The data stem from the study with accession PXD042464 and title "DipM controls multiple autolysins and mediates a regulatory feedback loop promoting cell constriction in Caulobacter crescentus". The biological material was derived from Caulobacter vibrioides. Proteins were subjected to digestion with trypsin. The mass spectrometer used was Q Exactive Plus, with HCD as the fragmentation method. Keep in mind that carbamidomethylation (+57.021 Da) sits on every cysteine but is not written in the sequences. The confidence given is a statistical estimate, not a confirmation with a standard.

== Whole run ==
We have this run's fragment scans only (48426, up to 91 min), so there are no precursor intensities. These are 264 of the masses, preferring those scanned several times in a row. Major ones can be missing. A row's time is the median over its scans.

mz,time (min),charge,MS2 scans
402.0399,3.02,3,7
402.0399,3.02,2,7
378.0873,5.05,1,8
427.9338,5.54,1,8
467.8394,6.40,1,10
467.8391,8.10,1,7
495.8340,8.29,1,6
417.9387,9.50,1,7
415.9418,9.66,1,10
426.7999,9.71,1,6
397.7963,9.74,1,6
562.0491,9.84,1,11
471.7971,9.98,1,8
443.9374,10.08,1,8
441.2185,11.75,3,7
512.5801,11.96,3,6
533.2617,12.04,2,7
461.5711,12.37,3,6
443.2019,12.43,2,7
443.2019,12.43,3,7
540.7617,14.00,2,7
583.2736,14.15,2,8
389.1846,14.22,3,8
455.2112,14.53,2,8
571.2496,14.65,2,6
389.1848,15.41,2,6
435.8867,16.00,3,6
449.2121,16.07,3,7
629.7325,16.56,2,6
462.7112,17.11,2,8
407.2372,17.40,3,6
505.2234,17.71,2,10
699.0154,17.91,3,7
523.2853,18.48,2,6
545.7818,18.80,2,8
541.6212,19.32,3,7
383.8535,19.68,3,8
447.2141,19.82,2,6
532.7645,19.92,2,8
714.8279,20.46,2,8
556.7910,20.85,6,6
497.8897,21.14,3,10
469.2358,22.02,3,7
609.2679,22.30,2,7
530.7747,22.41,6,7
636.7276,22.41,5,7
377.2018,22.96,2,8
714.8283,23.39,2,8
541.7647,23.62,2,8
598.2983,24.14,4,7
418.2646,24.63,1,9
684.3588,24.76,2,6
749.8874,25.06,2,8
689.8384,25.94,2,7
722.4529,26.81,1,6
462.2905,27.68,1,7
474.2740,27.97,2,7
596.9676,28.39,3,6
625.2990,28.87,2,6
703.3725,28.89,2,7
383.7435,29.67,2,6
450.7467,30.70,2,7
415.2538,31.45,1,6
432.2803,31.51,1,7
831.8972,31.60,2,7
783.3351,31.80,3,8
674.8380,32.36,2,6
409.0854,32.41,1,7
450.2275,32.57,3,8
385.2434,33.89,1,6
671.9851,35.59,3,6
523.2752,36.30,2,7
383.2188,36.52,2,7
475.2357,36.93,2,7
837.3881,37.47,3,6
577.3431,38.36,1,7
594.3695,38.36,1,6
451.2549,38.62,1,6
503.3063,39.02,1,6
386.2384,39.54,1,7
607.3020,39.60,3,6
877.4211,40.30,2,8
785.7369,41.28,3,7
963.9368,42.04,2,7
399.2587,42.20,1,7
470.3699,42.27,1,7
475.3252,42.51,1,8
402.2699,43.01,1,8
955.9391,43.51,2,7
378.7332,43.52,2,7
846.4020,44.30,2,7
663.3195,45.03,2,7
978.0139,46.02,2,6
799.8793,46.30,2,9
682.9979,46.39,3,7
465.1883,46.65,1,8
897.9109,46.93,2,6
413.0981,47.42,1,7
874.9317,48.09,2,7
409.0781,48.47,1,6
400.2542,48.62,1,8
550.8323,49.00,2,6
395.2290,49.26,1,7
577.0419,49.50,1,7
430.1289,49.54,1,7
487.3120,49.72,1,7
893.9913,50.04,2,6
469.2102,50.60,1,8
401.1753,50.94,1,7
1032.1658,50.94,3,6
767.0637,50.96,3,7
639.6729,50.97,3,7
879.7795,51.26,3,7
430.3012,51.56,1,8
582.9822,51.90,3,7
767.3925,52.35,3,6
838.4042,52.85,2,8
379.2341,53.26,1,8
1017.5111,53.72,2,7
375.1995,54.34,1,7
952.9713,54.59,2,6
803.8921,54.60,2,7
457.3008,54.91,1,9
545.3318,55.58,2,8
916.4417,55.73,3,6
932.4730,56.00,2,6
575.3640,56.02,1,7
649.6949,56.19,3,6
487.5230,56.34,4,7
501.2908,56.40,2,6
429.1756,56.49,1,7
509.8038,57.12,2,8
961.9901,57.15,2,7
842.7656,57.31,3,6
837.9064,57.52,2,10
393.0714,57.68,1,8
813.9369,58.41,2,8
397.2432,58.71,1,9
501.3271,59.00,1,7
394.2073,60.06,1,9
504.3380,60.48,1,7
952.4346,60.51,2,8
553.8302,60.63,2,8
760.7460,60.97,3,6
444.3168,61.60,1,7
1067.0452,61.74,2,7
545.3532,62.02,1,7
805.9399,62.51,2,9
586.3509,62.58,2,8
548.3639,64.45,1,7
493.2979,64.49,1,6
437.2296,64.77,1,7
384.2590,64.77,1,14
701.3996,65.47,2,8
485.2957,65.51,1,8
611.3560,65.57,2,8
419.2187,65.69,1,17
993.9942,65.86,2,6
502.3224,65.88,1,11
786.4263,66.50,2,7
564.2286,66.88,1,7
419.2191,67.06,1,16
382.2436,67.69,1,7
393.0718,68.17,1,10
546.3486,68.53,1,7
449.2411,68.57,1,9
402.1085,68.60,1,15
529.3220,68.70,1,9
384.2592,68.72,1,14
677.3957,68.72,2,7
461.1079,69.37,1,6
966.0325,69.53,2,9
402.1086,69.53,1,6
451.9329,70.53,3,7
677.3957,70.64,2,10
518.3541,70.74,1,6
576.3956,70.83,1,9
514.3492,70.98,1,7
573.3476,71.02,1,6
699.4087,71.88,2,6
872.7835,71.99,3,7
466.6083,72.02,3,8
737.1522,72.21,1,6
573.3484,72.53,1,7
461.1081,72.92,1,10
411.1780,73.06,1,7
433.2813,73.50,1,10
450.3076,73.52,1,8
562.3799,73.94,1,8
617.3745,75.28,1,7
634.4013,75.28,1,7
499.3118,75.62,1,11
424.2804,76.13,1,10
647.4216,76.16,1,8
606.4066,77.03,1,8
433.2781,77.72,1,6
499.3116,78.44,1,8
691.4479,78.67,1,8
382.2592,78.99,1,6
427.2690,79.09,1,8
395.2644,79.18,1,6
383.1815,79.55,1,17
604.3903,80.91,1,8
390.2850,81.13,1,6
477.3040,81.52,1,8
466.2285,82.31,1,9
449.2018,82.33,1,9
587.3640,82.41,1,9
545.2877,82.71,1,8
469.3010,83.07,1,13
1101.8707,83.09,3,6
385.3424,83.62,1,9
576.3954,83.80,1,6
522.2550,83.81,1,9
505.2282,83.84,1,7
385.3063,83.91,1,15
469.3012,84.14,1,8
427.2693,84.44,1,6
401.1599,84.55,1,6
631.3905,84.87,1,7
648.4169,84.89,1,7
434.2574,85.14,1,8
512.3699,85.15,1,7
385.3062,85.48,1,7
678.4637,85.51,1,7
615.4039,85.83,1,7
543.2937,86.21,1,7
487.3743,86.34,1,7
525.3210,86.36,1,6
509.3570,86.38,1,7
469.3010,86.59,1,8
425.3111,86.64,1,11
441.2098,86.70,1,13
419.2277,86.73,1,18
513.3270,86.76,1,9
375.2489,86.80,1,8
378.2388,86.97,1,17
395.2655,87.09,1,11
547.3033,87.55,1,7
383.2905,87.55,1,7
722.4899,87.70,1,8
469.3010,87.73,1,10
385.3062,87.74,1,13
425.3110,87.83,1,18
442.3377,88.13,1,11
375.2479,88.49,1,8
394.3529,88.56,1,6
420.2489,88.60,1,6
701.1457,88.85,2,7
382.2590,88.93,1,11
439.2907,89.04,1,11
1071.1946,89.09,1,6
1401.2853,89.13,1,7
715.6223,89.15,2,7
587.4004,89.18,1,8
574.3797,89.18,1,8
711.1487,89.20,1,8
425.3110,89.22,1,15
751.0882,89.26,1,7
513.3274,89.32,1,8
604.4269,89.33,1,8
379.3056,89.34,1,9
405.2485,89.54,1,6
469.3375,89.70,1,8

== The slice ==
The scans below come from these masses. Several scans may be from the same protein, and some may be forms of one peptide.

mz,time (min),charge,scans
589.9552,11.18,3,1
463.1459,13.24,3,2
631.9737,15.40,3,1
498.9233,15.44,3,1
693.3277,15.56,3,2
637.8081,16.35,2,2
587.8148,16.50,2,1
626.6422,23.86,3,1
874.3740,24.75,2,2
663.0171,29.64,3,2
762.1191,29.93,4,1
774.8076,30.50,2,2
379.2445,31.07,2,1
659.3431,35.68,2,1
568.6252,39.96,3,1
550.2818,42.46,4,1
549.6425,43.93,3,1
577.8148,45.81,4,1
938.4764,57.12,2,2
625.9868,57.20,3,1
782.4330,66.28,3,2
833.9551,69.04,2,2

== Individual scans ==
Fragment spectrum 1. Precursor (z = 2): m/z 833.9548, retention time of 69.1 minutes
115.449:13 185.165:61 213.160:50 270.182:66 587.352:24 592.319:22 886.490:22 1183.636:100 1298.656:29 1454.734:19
Fragment matches: 185.165 a2 | 213.160 b2 | 270.182 b3 | 587.352 y5 | 592.319 y11++ | 886.490 y8 | 1183.636 y11 | 1298.656 y12 | 1454.734 y14
Candidate sequences:
1. VLGVDPEAALDGLIER: 0.90
From: Nitrogen regulatory IIA protein (CCNA_03710, A0A0H3CDT8)

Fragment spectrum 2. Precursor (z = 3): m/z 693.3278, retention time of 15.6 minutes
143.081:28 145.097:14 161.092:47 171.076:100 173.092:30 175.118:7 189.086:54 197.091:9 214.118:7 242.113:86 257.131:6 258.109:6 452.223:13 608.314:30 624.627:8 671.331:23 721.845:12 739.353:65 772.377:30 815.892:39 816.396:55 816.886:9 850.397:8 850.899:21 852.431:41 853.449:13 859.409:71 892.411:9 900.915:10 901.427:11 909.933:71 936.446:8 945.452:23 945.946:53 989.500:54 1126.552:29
Fragment matches: 145.097 TA-CO internal | 161.092 a2 | 171.076 b2-H2O | 173.092 TA internal | 175.118 y1 | 189.086 b2 | 242.113 b3-H2O | 452.223 y3 | 608.314 y5 | 671.331 y11++ | 721.845 y12++ | 739.353 y6 | 772.377 y13++ | 815.892 y14++ | 816.396 y14++ M+1 | 850.397 y15-H2O++ | 850.899 y15-NH3++ | 852.431 y7 | 859.409 y15++ | 900.915 y16-H2O++ | 901.427 y16-NH3++ | 909.933 y16++ | 936.446 y17-H2O++ | 945.452 y17++ | 989.500 y8 | 1126.552 y9
Candidate sequences:
1. STATSSTTSQHHIMGVYNR: 0.99
From: Acetylornithine aminotransferase 2 (argD2, Q9A652)

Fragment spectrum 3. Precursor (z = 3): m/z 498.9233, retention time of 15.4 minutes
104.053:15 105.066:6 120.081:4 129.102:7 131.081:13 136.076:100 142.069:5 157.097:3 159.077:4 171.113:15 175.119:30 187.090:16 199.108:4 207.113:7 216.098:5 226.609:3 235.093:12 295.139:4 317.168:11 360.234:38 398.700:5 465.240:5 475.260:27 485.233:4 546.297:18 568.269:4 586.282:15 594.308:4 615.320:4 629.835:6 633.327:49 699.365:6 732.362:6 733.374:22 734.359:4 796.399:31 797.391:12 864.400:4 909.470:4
Fragment matches: 131.081 SA-CO internal | 136.076 immonium Y | 159.077 SA internal | 171.113 a2 | 175.119 y1 | 199.108 b2 | 216.098 SQ internal | 317.168 y6++ | 360.234 y3 | 398.700 y7++ | 465.240 y13+++ | 475.260 y4 | 485.233 PSQTA internal | 546.297 y5 | 568.269 b6-H2O | 586.282 b6 | 615.320 y6-H2O | 633.327 y6 | 699.365 b7 | 796.399 y7 | 909.470 y8
Candidate sequences:
1. TPSQTALYSADGKR: 0.99
From: Xaa-pro dipeptidyl-peptidase (CCNA_02237, A0A0H3CBJ5)

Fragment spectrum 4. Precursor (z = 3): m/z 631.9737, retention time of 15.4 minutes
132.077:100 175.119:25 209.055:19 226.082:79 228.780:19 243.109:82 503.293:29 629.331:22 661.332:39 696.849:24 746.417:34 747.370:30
Fragment matches: 175.119 y1 | 226.082 b2-NH3 | 243.109 b2 | 503.293 y4 | 629.331 y12-CH4SO++ | 661.332 y12++ | 696.849 y13++ | 746.417 y6 | 747.370 y14++
Candidate sequences:
1. NQSATAGSM(ox)NAVKDSLQR: 0.90
From: Flagellin FljM (fljM, O52529)

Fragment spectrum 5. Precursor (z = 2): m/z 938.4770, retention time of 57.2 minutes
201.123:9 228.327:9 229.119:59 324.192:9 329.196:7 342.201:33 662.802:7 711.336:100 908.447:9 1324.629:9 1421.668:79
Fragment matches: 201.123 a2 | 229.119 b2 | 324.192 b3-H2O | 329.196 y3 | 342.201 b3 | 662.802 y12++ | 711.336 y13++ | 908.447 y8 | 1324.629 y12 | 1421.668 y13
Candidate sequences:
1. EVILPPGFDYSVTEGPR: 0.90
From: Membrane-bound lytic murein transglycosylase B (CCNA_03431, A0A0H3CBK3)

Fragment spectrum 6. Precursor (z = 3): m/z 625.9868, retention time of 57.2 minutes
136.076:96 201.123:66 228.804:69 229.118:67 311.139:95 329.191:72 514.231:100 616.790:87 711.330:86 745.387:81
The same neutral mass as scan 5, in a different charge state and at about the same time. Shared peaks include that scan's b2, y3 and y13++.
Fragment matches: 136.076 immonium Y | 201.123 a2 | 229.118 b2 | 329.191 y3 | 514.231 PPGFD internal | 711.330 y13++ | 745.387 y7
Candidate sequences:
1. EVILPPGFDYSVTEGPR: 0.90
From: Membrane-bound lytic murein transglycosylase B (CCNA_03431, A0A0H3CBK3)

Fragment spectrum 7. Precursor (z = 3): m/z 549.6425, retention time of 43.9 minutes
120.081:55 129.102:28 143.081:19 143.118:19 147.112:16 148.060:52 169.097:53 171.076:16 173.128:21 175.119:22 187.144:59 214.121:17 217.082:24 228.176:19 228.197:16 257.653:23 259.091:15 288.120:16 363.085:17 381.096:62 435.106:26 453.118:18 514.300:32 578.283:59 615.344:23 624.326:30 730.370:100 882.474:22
Fragment matches: 120.081 immonium F | 175.119 y1 | 257.653 y4++ | 514.300 y4 | 615.344 y5 | 730.370 y6
Candidate sequences:
1. KVAIFSASIDTPIER: 0.90
From: Xaa-pro dipeptidyl-peptidase (CCNA_02237, A0A0H3CBJ5)

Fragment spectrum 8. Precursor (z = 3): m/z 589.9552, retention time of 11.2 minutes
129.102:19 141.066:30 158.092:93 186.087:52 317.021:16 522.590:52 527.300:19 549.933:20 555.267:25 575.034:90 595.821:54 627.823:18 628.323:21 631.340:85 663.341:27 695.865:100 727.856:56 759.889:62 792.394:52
Fragment matches: 158.092 a2 | 186.087 b2 | 595.821 y11-CH4SO++ | 627.823 y11++ | 628.323 y11++ M+1 | 631.340 y12-CH4SO++ | 663.341 y12++ | 695.865 y13-CH4SO++ | 727.856 y13++
Candidate sequences:
1. NAQEAHEAIRPTAM(ox)GR: 0.90
From: DNA topoisomerase 1 (topA, A0A0H3CA12)

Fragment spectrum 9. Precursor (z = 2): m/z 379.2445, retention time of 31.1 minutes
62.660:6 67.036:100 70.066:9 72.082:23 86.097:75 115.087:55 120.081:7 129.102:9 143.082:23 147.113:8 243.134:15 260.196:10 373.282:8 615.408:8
Fragment matches: 86.097 immonium L/I | 115.087 a2 | 129.102 y1-H2O | 143.082 b2 | 147.113 y1 | 243.134 LE internal | 260.196 y2 | 373.282 y3 | 615.408 y5
Candidate sequences:
1. AALEIIK: 0.99
From: Acetylornithine aminotransferase 2 (argD2, Q9A652)

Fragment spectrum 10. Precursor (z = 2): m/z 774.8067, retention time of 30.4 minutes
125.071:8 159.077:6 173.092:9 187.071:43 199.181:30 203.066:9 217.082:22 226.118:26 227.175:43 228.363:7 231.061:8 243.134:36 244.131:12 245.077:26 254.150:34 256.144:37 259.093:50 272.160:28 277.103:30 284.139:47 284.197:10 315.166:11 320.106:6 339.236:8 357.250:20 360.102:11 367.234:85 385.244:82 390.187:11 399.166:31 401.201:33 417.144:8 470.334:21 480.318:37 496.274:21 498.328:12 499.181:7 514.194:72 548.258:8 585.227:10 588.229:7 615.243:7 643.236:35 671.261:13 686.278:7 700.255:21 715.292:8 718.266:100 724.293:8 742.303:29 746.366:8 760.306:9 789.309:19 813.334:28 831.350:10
Fragment matches: 173.092 b2 | 187.071 y2-H2O | 226.118 b3-H2O | 244.131 b3 | 315.166 b4 | 320.106 y3 | 360.102 DDE internal | 399.166 PWD internal | 514.194 PWDD internal | 643.236 PWDDE internal | 671.261 b8-H2O | 700.255 y6-H2O | 718.266 y6 | 742.303 b9-H2O | 760.306 b9 | 789.309 y7 | 813.334 b10-H2O | 831.350 b10
Candidate sequences:
1. ATAASDDGAAPWDDEG: 0.90
From: DNA topoisomerase 1 (topA, A0A0H3CA12)

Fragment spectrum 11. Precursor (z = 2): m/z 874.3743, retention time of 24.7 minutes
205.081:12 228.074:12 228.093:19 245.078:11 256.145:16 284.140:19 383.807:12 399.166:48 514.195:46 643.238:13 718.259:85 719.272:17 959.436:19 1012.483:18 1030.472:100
Compared with scan 10, this peptide measures about 199.14 Da heavier. Recurring here: scan 10's y6. Shifted by that mass: scan 10's b9 to 959.436 (b11 here), b10 to 1030.472 (b12 here).
Fragment matches: 205.081 y2 | 245.078 DE internal | 256.145 PW-CO internal | 284.140 PW internal | 399.166 PWD internal | 514.195 PWDD internal | 643.238 PWDDE internal | 718.259 y6 | 959.436 b11 | 1012.483 b12-H2O | 1030.472 b12
Candidate sequences:
1. AKATAASDDGAAPWDDEG: 0.60
From: DNA topoisomerase 1 (topA, A0A0H3CA12), if the peptide is right

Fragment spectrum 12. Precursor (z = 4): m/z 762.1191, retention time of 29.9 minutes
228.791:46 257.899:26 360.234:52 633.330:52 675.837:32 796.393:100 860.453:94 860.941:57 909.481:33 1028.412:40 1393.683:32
Against scan 3, the neutral mass is about 1550.70 Da heavier. Recurring here: that scan's y3, y6, y7 and y8.
Fragment matches: 360.234 y3 | 633.330 y6 | 796.393 y7 | 860.453 y16++ | 909.481 y8
Candidate sequences:
1. VADNGGAFAGTYSDPKTPSQTALYSADGKR: 0.60
From: Xaa-pro dipeptidyl-peptidase (CCNA_02237, A0A0H3CBJ5), if the peptide is right

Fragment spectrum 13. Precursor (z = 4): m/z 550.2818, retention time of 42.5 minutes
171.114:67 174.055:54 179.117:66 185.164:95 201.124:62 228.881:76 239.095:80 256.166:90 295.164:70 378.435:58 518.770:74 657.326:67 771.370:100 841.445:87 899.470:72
Fragment matches: 171.114 b2 | 518.770 y9++ | 657.326 y6 | 771.370 y7 | 899.470 y8
Candidate sequences:
1. IGSEMGFDLLVHKNPDAQAR: 0.90
From: Sulfate adenylyltransferase subunit 2 (cysD, Q9A881)

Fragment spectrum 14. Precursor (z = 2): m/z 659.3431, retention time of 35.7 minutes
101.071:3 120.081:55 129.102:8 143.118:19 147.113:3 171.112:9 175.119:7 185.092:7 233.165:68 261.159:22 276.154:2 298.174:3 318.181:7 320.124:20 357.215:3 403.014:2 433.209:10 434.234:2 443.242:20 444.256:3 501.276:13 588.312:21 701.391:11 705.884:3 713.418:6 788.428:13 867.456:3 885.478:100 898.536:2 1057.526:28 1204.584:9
Fragment matches: 120.081 immonium F | 175.119 y1 | 185.092 PS internal | 233.165 a2 | 261.159 b2 | 298.174 PSL internal | 318.181 b3 | 320.124 FGD internal | 433.209 b4 | 434.234 y9-H2O++ | 443.242 y9++ | 444.256 y4 | 501.276 y5 | 588.312 y6 | 701.391 y7 | 788.428 y8 | 885.478 y9 | 1057.526 y11 | 1204.584 y12
Candidate sequences:
1. IFGDPSLSGPTAR: 0.99
From: Xaa-pro dipeptidyl-peptidase (CCNA_02237, A0A0H3CBJ5)

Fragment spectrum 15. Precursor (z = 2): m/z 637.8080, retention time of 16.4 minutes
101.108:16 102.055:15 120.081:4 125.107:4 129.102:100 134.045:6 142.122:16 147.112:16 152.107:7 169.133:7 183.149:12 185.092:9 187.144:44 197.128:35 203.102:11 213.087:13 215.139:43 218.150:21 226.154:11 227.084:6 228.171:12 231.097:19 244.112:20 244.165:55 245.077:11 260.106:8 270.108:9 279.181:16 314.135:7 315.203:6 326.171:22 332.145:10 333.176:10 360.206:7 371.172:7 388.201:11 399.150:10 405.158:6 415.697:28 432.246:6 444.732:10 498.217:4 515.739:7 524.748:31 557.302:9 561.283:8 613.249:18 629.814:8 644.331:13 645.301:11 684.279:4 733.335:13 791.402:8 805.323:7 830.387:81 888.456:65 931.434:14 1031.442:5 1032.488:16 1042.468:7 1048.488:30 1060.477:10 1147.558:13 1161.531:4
Fragment matches: 101.108 immonium K | 102.055 immonium E | 129.102 y1-H2O | 147.112 y1 | 187.144 a2 | 197.128 b2-H2O | 215.139 b2 | 218.150 y2 | 270.108 PGD internal | 314.135 TET-H2O internal | 326.171 b3-H2O | 332.145 TET internal | 333.176 y3 | 399.150 PGDE internal | 415.697 y8++ | 432.246 y4 | 498.217 PGDEV internal | 561.283 y5 | 613.249 PGDEVD internal | 733.335 y7 | 830.387 y8 | 931.434 y9 | 1042.468 y10-H2O | 1060.477 y10 | 1161.531 y11
Candidate sequences:
1. LTETPGDEVDAK: 0.99
From: Xaa-pro dipeptidyl-peptidase (CCNA_02237, A0A0H3CBJ5)

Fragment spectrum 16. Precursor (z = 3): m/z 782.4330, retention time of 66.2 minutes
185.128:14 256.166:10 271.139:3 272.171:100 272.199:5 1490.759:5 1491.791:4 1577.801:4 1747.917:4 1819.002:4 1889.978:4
Fragment matches: 185.128 b2 | 256.166 b3 | 272.171 y2
Candidate sequences:
1. AIAAGLSPDLLDRELGGVIPDPR: 0.60
From: Membrane-bound lytic murein transglycosylase B (CCNA_03431, A0A0H3CBK3), if the peptide is right

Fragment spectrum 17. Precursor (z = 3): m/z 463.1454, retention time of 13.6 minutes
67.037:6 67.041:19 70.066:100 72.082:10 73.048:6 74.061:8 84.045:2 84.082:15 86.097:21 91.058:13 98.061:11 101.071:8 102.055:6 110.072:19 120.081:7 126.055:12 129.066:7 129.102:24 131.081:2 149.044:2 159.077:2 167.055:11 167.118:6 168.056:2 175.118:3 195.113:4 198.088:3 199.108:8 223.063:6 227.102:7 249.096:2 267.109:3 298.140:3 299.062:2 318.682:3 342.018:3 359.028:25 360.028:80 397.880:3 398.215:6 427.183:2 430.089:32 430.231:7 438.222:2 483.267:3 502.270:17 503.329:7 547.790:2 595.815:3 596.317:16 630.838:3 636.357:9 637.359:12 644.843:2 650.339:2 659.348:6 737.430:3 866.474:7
Fragment matches: none
Candidate sequences: no confident match

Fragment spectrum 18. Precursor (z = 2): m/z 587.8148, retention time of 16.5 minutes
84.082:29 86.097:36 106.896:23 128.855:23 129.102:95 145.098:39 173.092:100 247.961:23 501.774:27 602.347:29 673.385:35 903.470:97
Fragment matches: 84.082 immonium K-NH3 | 145.098 a2 | 173.092 b2 | 501.774 y9++ | 602.347 y5 | 673.385 y6 | 903.470 b9
Candidate sequences:
1. TAVTEAMKAPR: 0.90
From: DNA topoisomerase 1 (topA, A0A0H3CA12)

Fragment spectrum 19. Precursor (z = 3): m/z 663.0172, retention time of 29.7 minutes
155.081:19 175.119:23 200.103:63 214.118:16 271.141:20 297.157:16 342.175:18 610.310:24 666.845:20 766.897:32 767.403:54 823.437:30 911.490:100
Fragment matches: 175.119 y1 | 200.103 b3 | 214.118 AAA internal | 271.141 b4 | 342.175 b5 | 610.310 y11++ | 666.845 y12++ | 766.897 y14++ | 767.403 y14++ M+1 | 823.437 y15++ | 911.490 y8
Candidate sequences:
1. GAAAALAELGNHPEDGKPIR: 0.90
From: DNA topoisomerase 1 (topA, A0A0H3CA12)

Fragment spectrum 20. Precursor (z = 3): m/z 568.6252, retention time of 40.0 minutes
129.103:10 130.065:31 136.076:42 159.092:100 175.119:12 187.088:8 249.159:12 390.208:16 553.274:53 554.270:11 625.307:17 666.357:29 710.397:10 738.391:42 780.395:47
Fragment matches: 136.076 immonium Y | 159.092 immonium W | 175.119 y1 | 390.208 y3 | 553.274 y4 | 625.307 b5 | 666.357 y5 | 710.397 a6 | 738.391 b6 | 780.395 y6
Candidate sequences:
1. NQRPELWNLYNTR: 0.99
From: Sulfate adenylyltransferase subunit 2 (cysD, Q9A881)

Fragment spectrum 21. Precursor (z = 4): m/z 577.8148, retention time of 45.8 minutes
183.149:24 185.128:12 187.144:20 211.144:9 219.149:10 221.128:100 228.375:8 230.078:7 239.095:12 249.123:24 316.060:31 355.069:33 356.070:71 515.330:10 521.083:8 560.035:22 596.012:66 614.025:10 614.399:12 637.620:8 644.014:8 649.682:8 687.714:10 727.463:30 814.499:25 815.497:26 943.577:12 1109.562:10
Fragment matches: 221.128 a2 | 249.123 b2 | 515.330 y4 | 614.399 y5 | 649.682 y18+++ | 814.499 y7
Candidate sequences:
1. TFLGEVGPRPSTDHSLVLLNR: 0.90
From: Uncharacterized protein (CCNA_00318, A0A0H3C499)

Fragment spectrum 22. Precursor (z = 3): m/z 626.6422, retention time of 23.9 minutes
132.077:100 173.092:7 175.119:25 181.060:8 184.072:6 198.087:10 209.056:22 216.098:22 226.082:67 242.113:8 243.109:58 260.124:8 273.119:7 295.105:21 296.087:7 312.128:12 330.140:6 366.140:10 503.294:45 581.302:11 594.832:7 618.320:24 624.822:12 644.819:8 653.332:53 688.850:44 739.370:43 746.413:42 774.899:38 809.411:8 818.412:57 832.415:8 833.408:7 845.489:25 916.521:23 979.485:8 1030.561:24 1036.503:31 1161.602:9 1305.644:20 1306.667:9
Relative to scan 4, this peptide measures about 15.99 Da lighter. The peaks in common include scan 4's b2, y1, y4 and y6. Shifted by that mass, divided by the ion's charge: that scan's y12++ to 653.332, y13++ to 688.850, y14++ to 739.370.
Fragment matches: 173.092 AT internal | 175.119 y1 | 226.082 b2-NH3 | 242.113 SAT-H2O internal | 243.109 b2 | 260.124 SAT internal | 312.128 b3-H2O | 330.140 b3 | 503.294 y4 | 581.302 y10++ | 618.320 y5 | 624.822 y11++ | 644.819 y12-NH3++ | 653.332 y12++ | 688.850 y13++ | 739.370 y14++ | 746.413 y6 | 774.899 y15++ | 809.411 y16-H2O++ | 818.412 y16++ | 845.489 y7 | 916.521 y8 | 1030.561 y9 | 1161.602 y10 | 1305.644 y12
Candidate sequences:
1. NQSATAGSMNAVKDSLQR: 0.99
From: Flagellin FljM (fljM, O52529)
Likely co-fragmented peptide: SQGFEAETNLR (2+), giving 216.098 b2 | 273.119 b3 | 832.415 y7 | 979.485 y8 | 1036.503 y9

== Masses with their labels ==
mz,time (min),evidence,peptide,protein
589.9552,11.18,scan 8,NAQEAHEAIRPTAM(ox)GR,topA
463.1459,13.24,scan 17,unknown,-
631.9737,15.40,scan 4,NQSATAGSM(ox)NAVKDSLQR,fljM
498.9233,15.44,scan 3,TPSQTALYSADGKR,Xaa-pro dipeptidyl-peptidase (A0A0H3CBJ5)
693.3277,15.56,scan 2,STATSSTTSQHHIMGVYNR,argD2
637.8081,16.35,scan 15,LTETPGDEVDAK,Xaa-pro dipeptidyl-peptidase (A0A0H3CBJ5)
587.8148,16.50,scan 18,TAVTEAMKAPR,topA
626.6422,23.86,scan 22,NQSATAGSMNAVKDSLQR,fljM
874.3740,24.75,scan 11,AKATAASDDGAAPWDDEG (uncertain),"topA, if the peptide is right"
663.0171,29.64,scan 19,GAAAALAELGNHPEDGKPIR,topA
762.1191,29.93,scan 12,VADNGGAFAGTYSDPKTPSQTALYSADGKR (uncertain),"Xaa-pro dipeptidyl-peptidase (A0A0H3CBJ5), if the peptide is right"
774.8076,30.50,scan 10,ATAASDDGAAPWDDEG,topA
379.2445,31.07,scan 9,AALEIIK,argD2
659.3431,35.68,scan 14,IFGDPSLSGPTAR,Xaa-pro dipeptidyl-peptidase (A0A0H3CBJ5)
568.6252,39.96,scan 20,NQRPELWNLYNTR,cysD
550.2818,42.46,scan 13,IGSEMGFDLLVHKNPDAQAR,cysD
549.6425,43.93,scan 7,KVAIFSASIDTPIER,Xaa-pro dipeptidyl-peptidase (A0A0H3CBJ5)
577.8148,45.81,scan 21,TFLGEVGPRPSTDHSLVLLNR,Uncharacterized protein (A0A0H3C499)
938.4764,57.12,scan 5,EVILPPGFDYSVTEGPR,Membrane-bound lytic murein transglycosylase B (A0A0H3CBK3)
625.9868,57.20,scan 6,EVILPPGFDYSVTEGPR,Membrane-bound lytic murein transglycosylase B (A0A0H3CBK3)
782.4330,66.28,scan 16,AIAAGLSPDLLDRELGGVIPDPR (uncertain),"Membrane-bound lytic murein transglycosylase B (A0A0H3CBK3), if the peptide is right"
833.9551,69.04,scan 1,VLGVDPEAALDGLIER,Nitrogen regulatory IIA protein (A0A0H3CDT8)

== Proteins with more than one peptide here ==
- Scans 2 and 9: 2 peptides of Acetylornithine aminotransferase 2 (argD2, Q9A652). These scans cover residues 2-20 and 296-302 of its 405 residues.
- Scans 3, 7, 14 and 15: 4 peptides of Xaa-pro dipeptidyl-peptidase (CCNA_02237, A0A0H3CBJ5). These scans cover residues 29-41, 144-155, 390-404 and 447-460 of its 738 residues. Scan 12 may belong here too.
- Scans 8, 10, 18 and 19: 4 peptides of DNA topoisomerase 1 (topA, A0A0H3CA12). These scans cover residues 118-128, 344-359, 771-790 and 884-899 of its 899 residues. Scan 11 may belong here too.
- Scans 13 and 20: 2 peptides of Sulfate adenylyltransferase subunit 2 (cysD, Q9A881). These scans cover residues 88-107 and 171-183 of its 311 residues.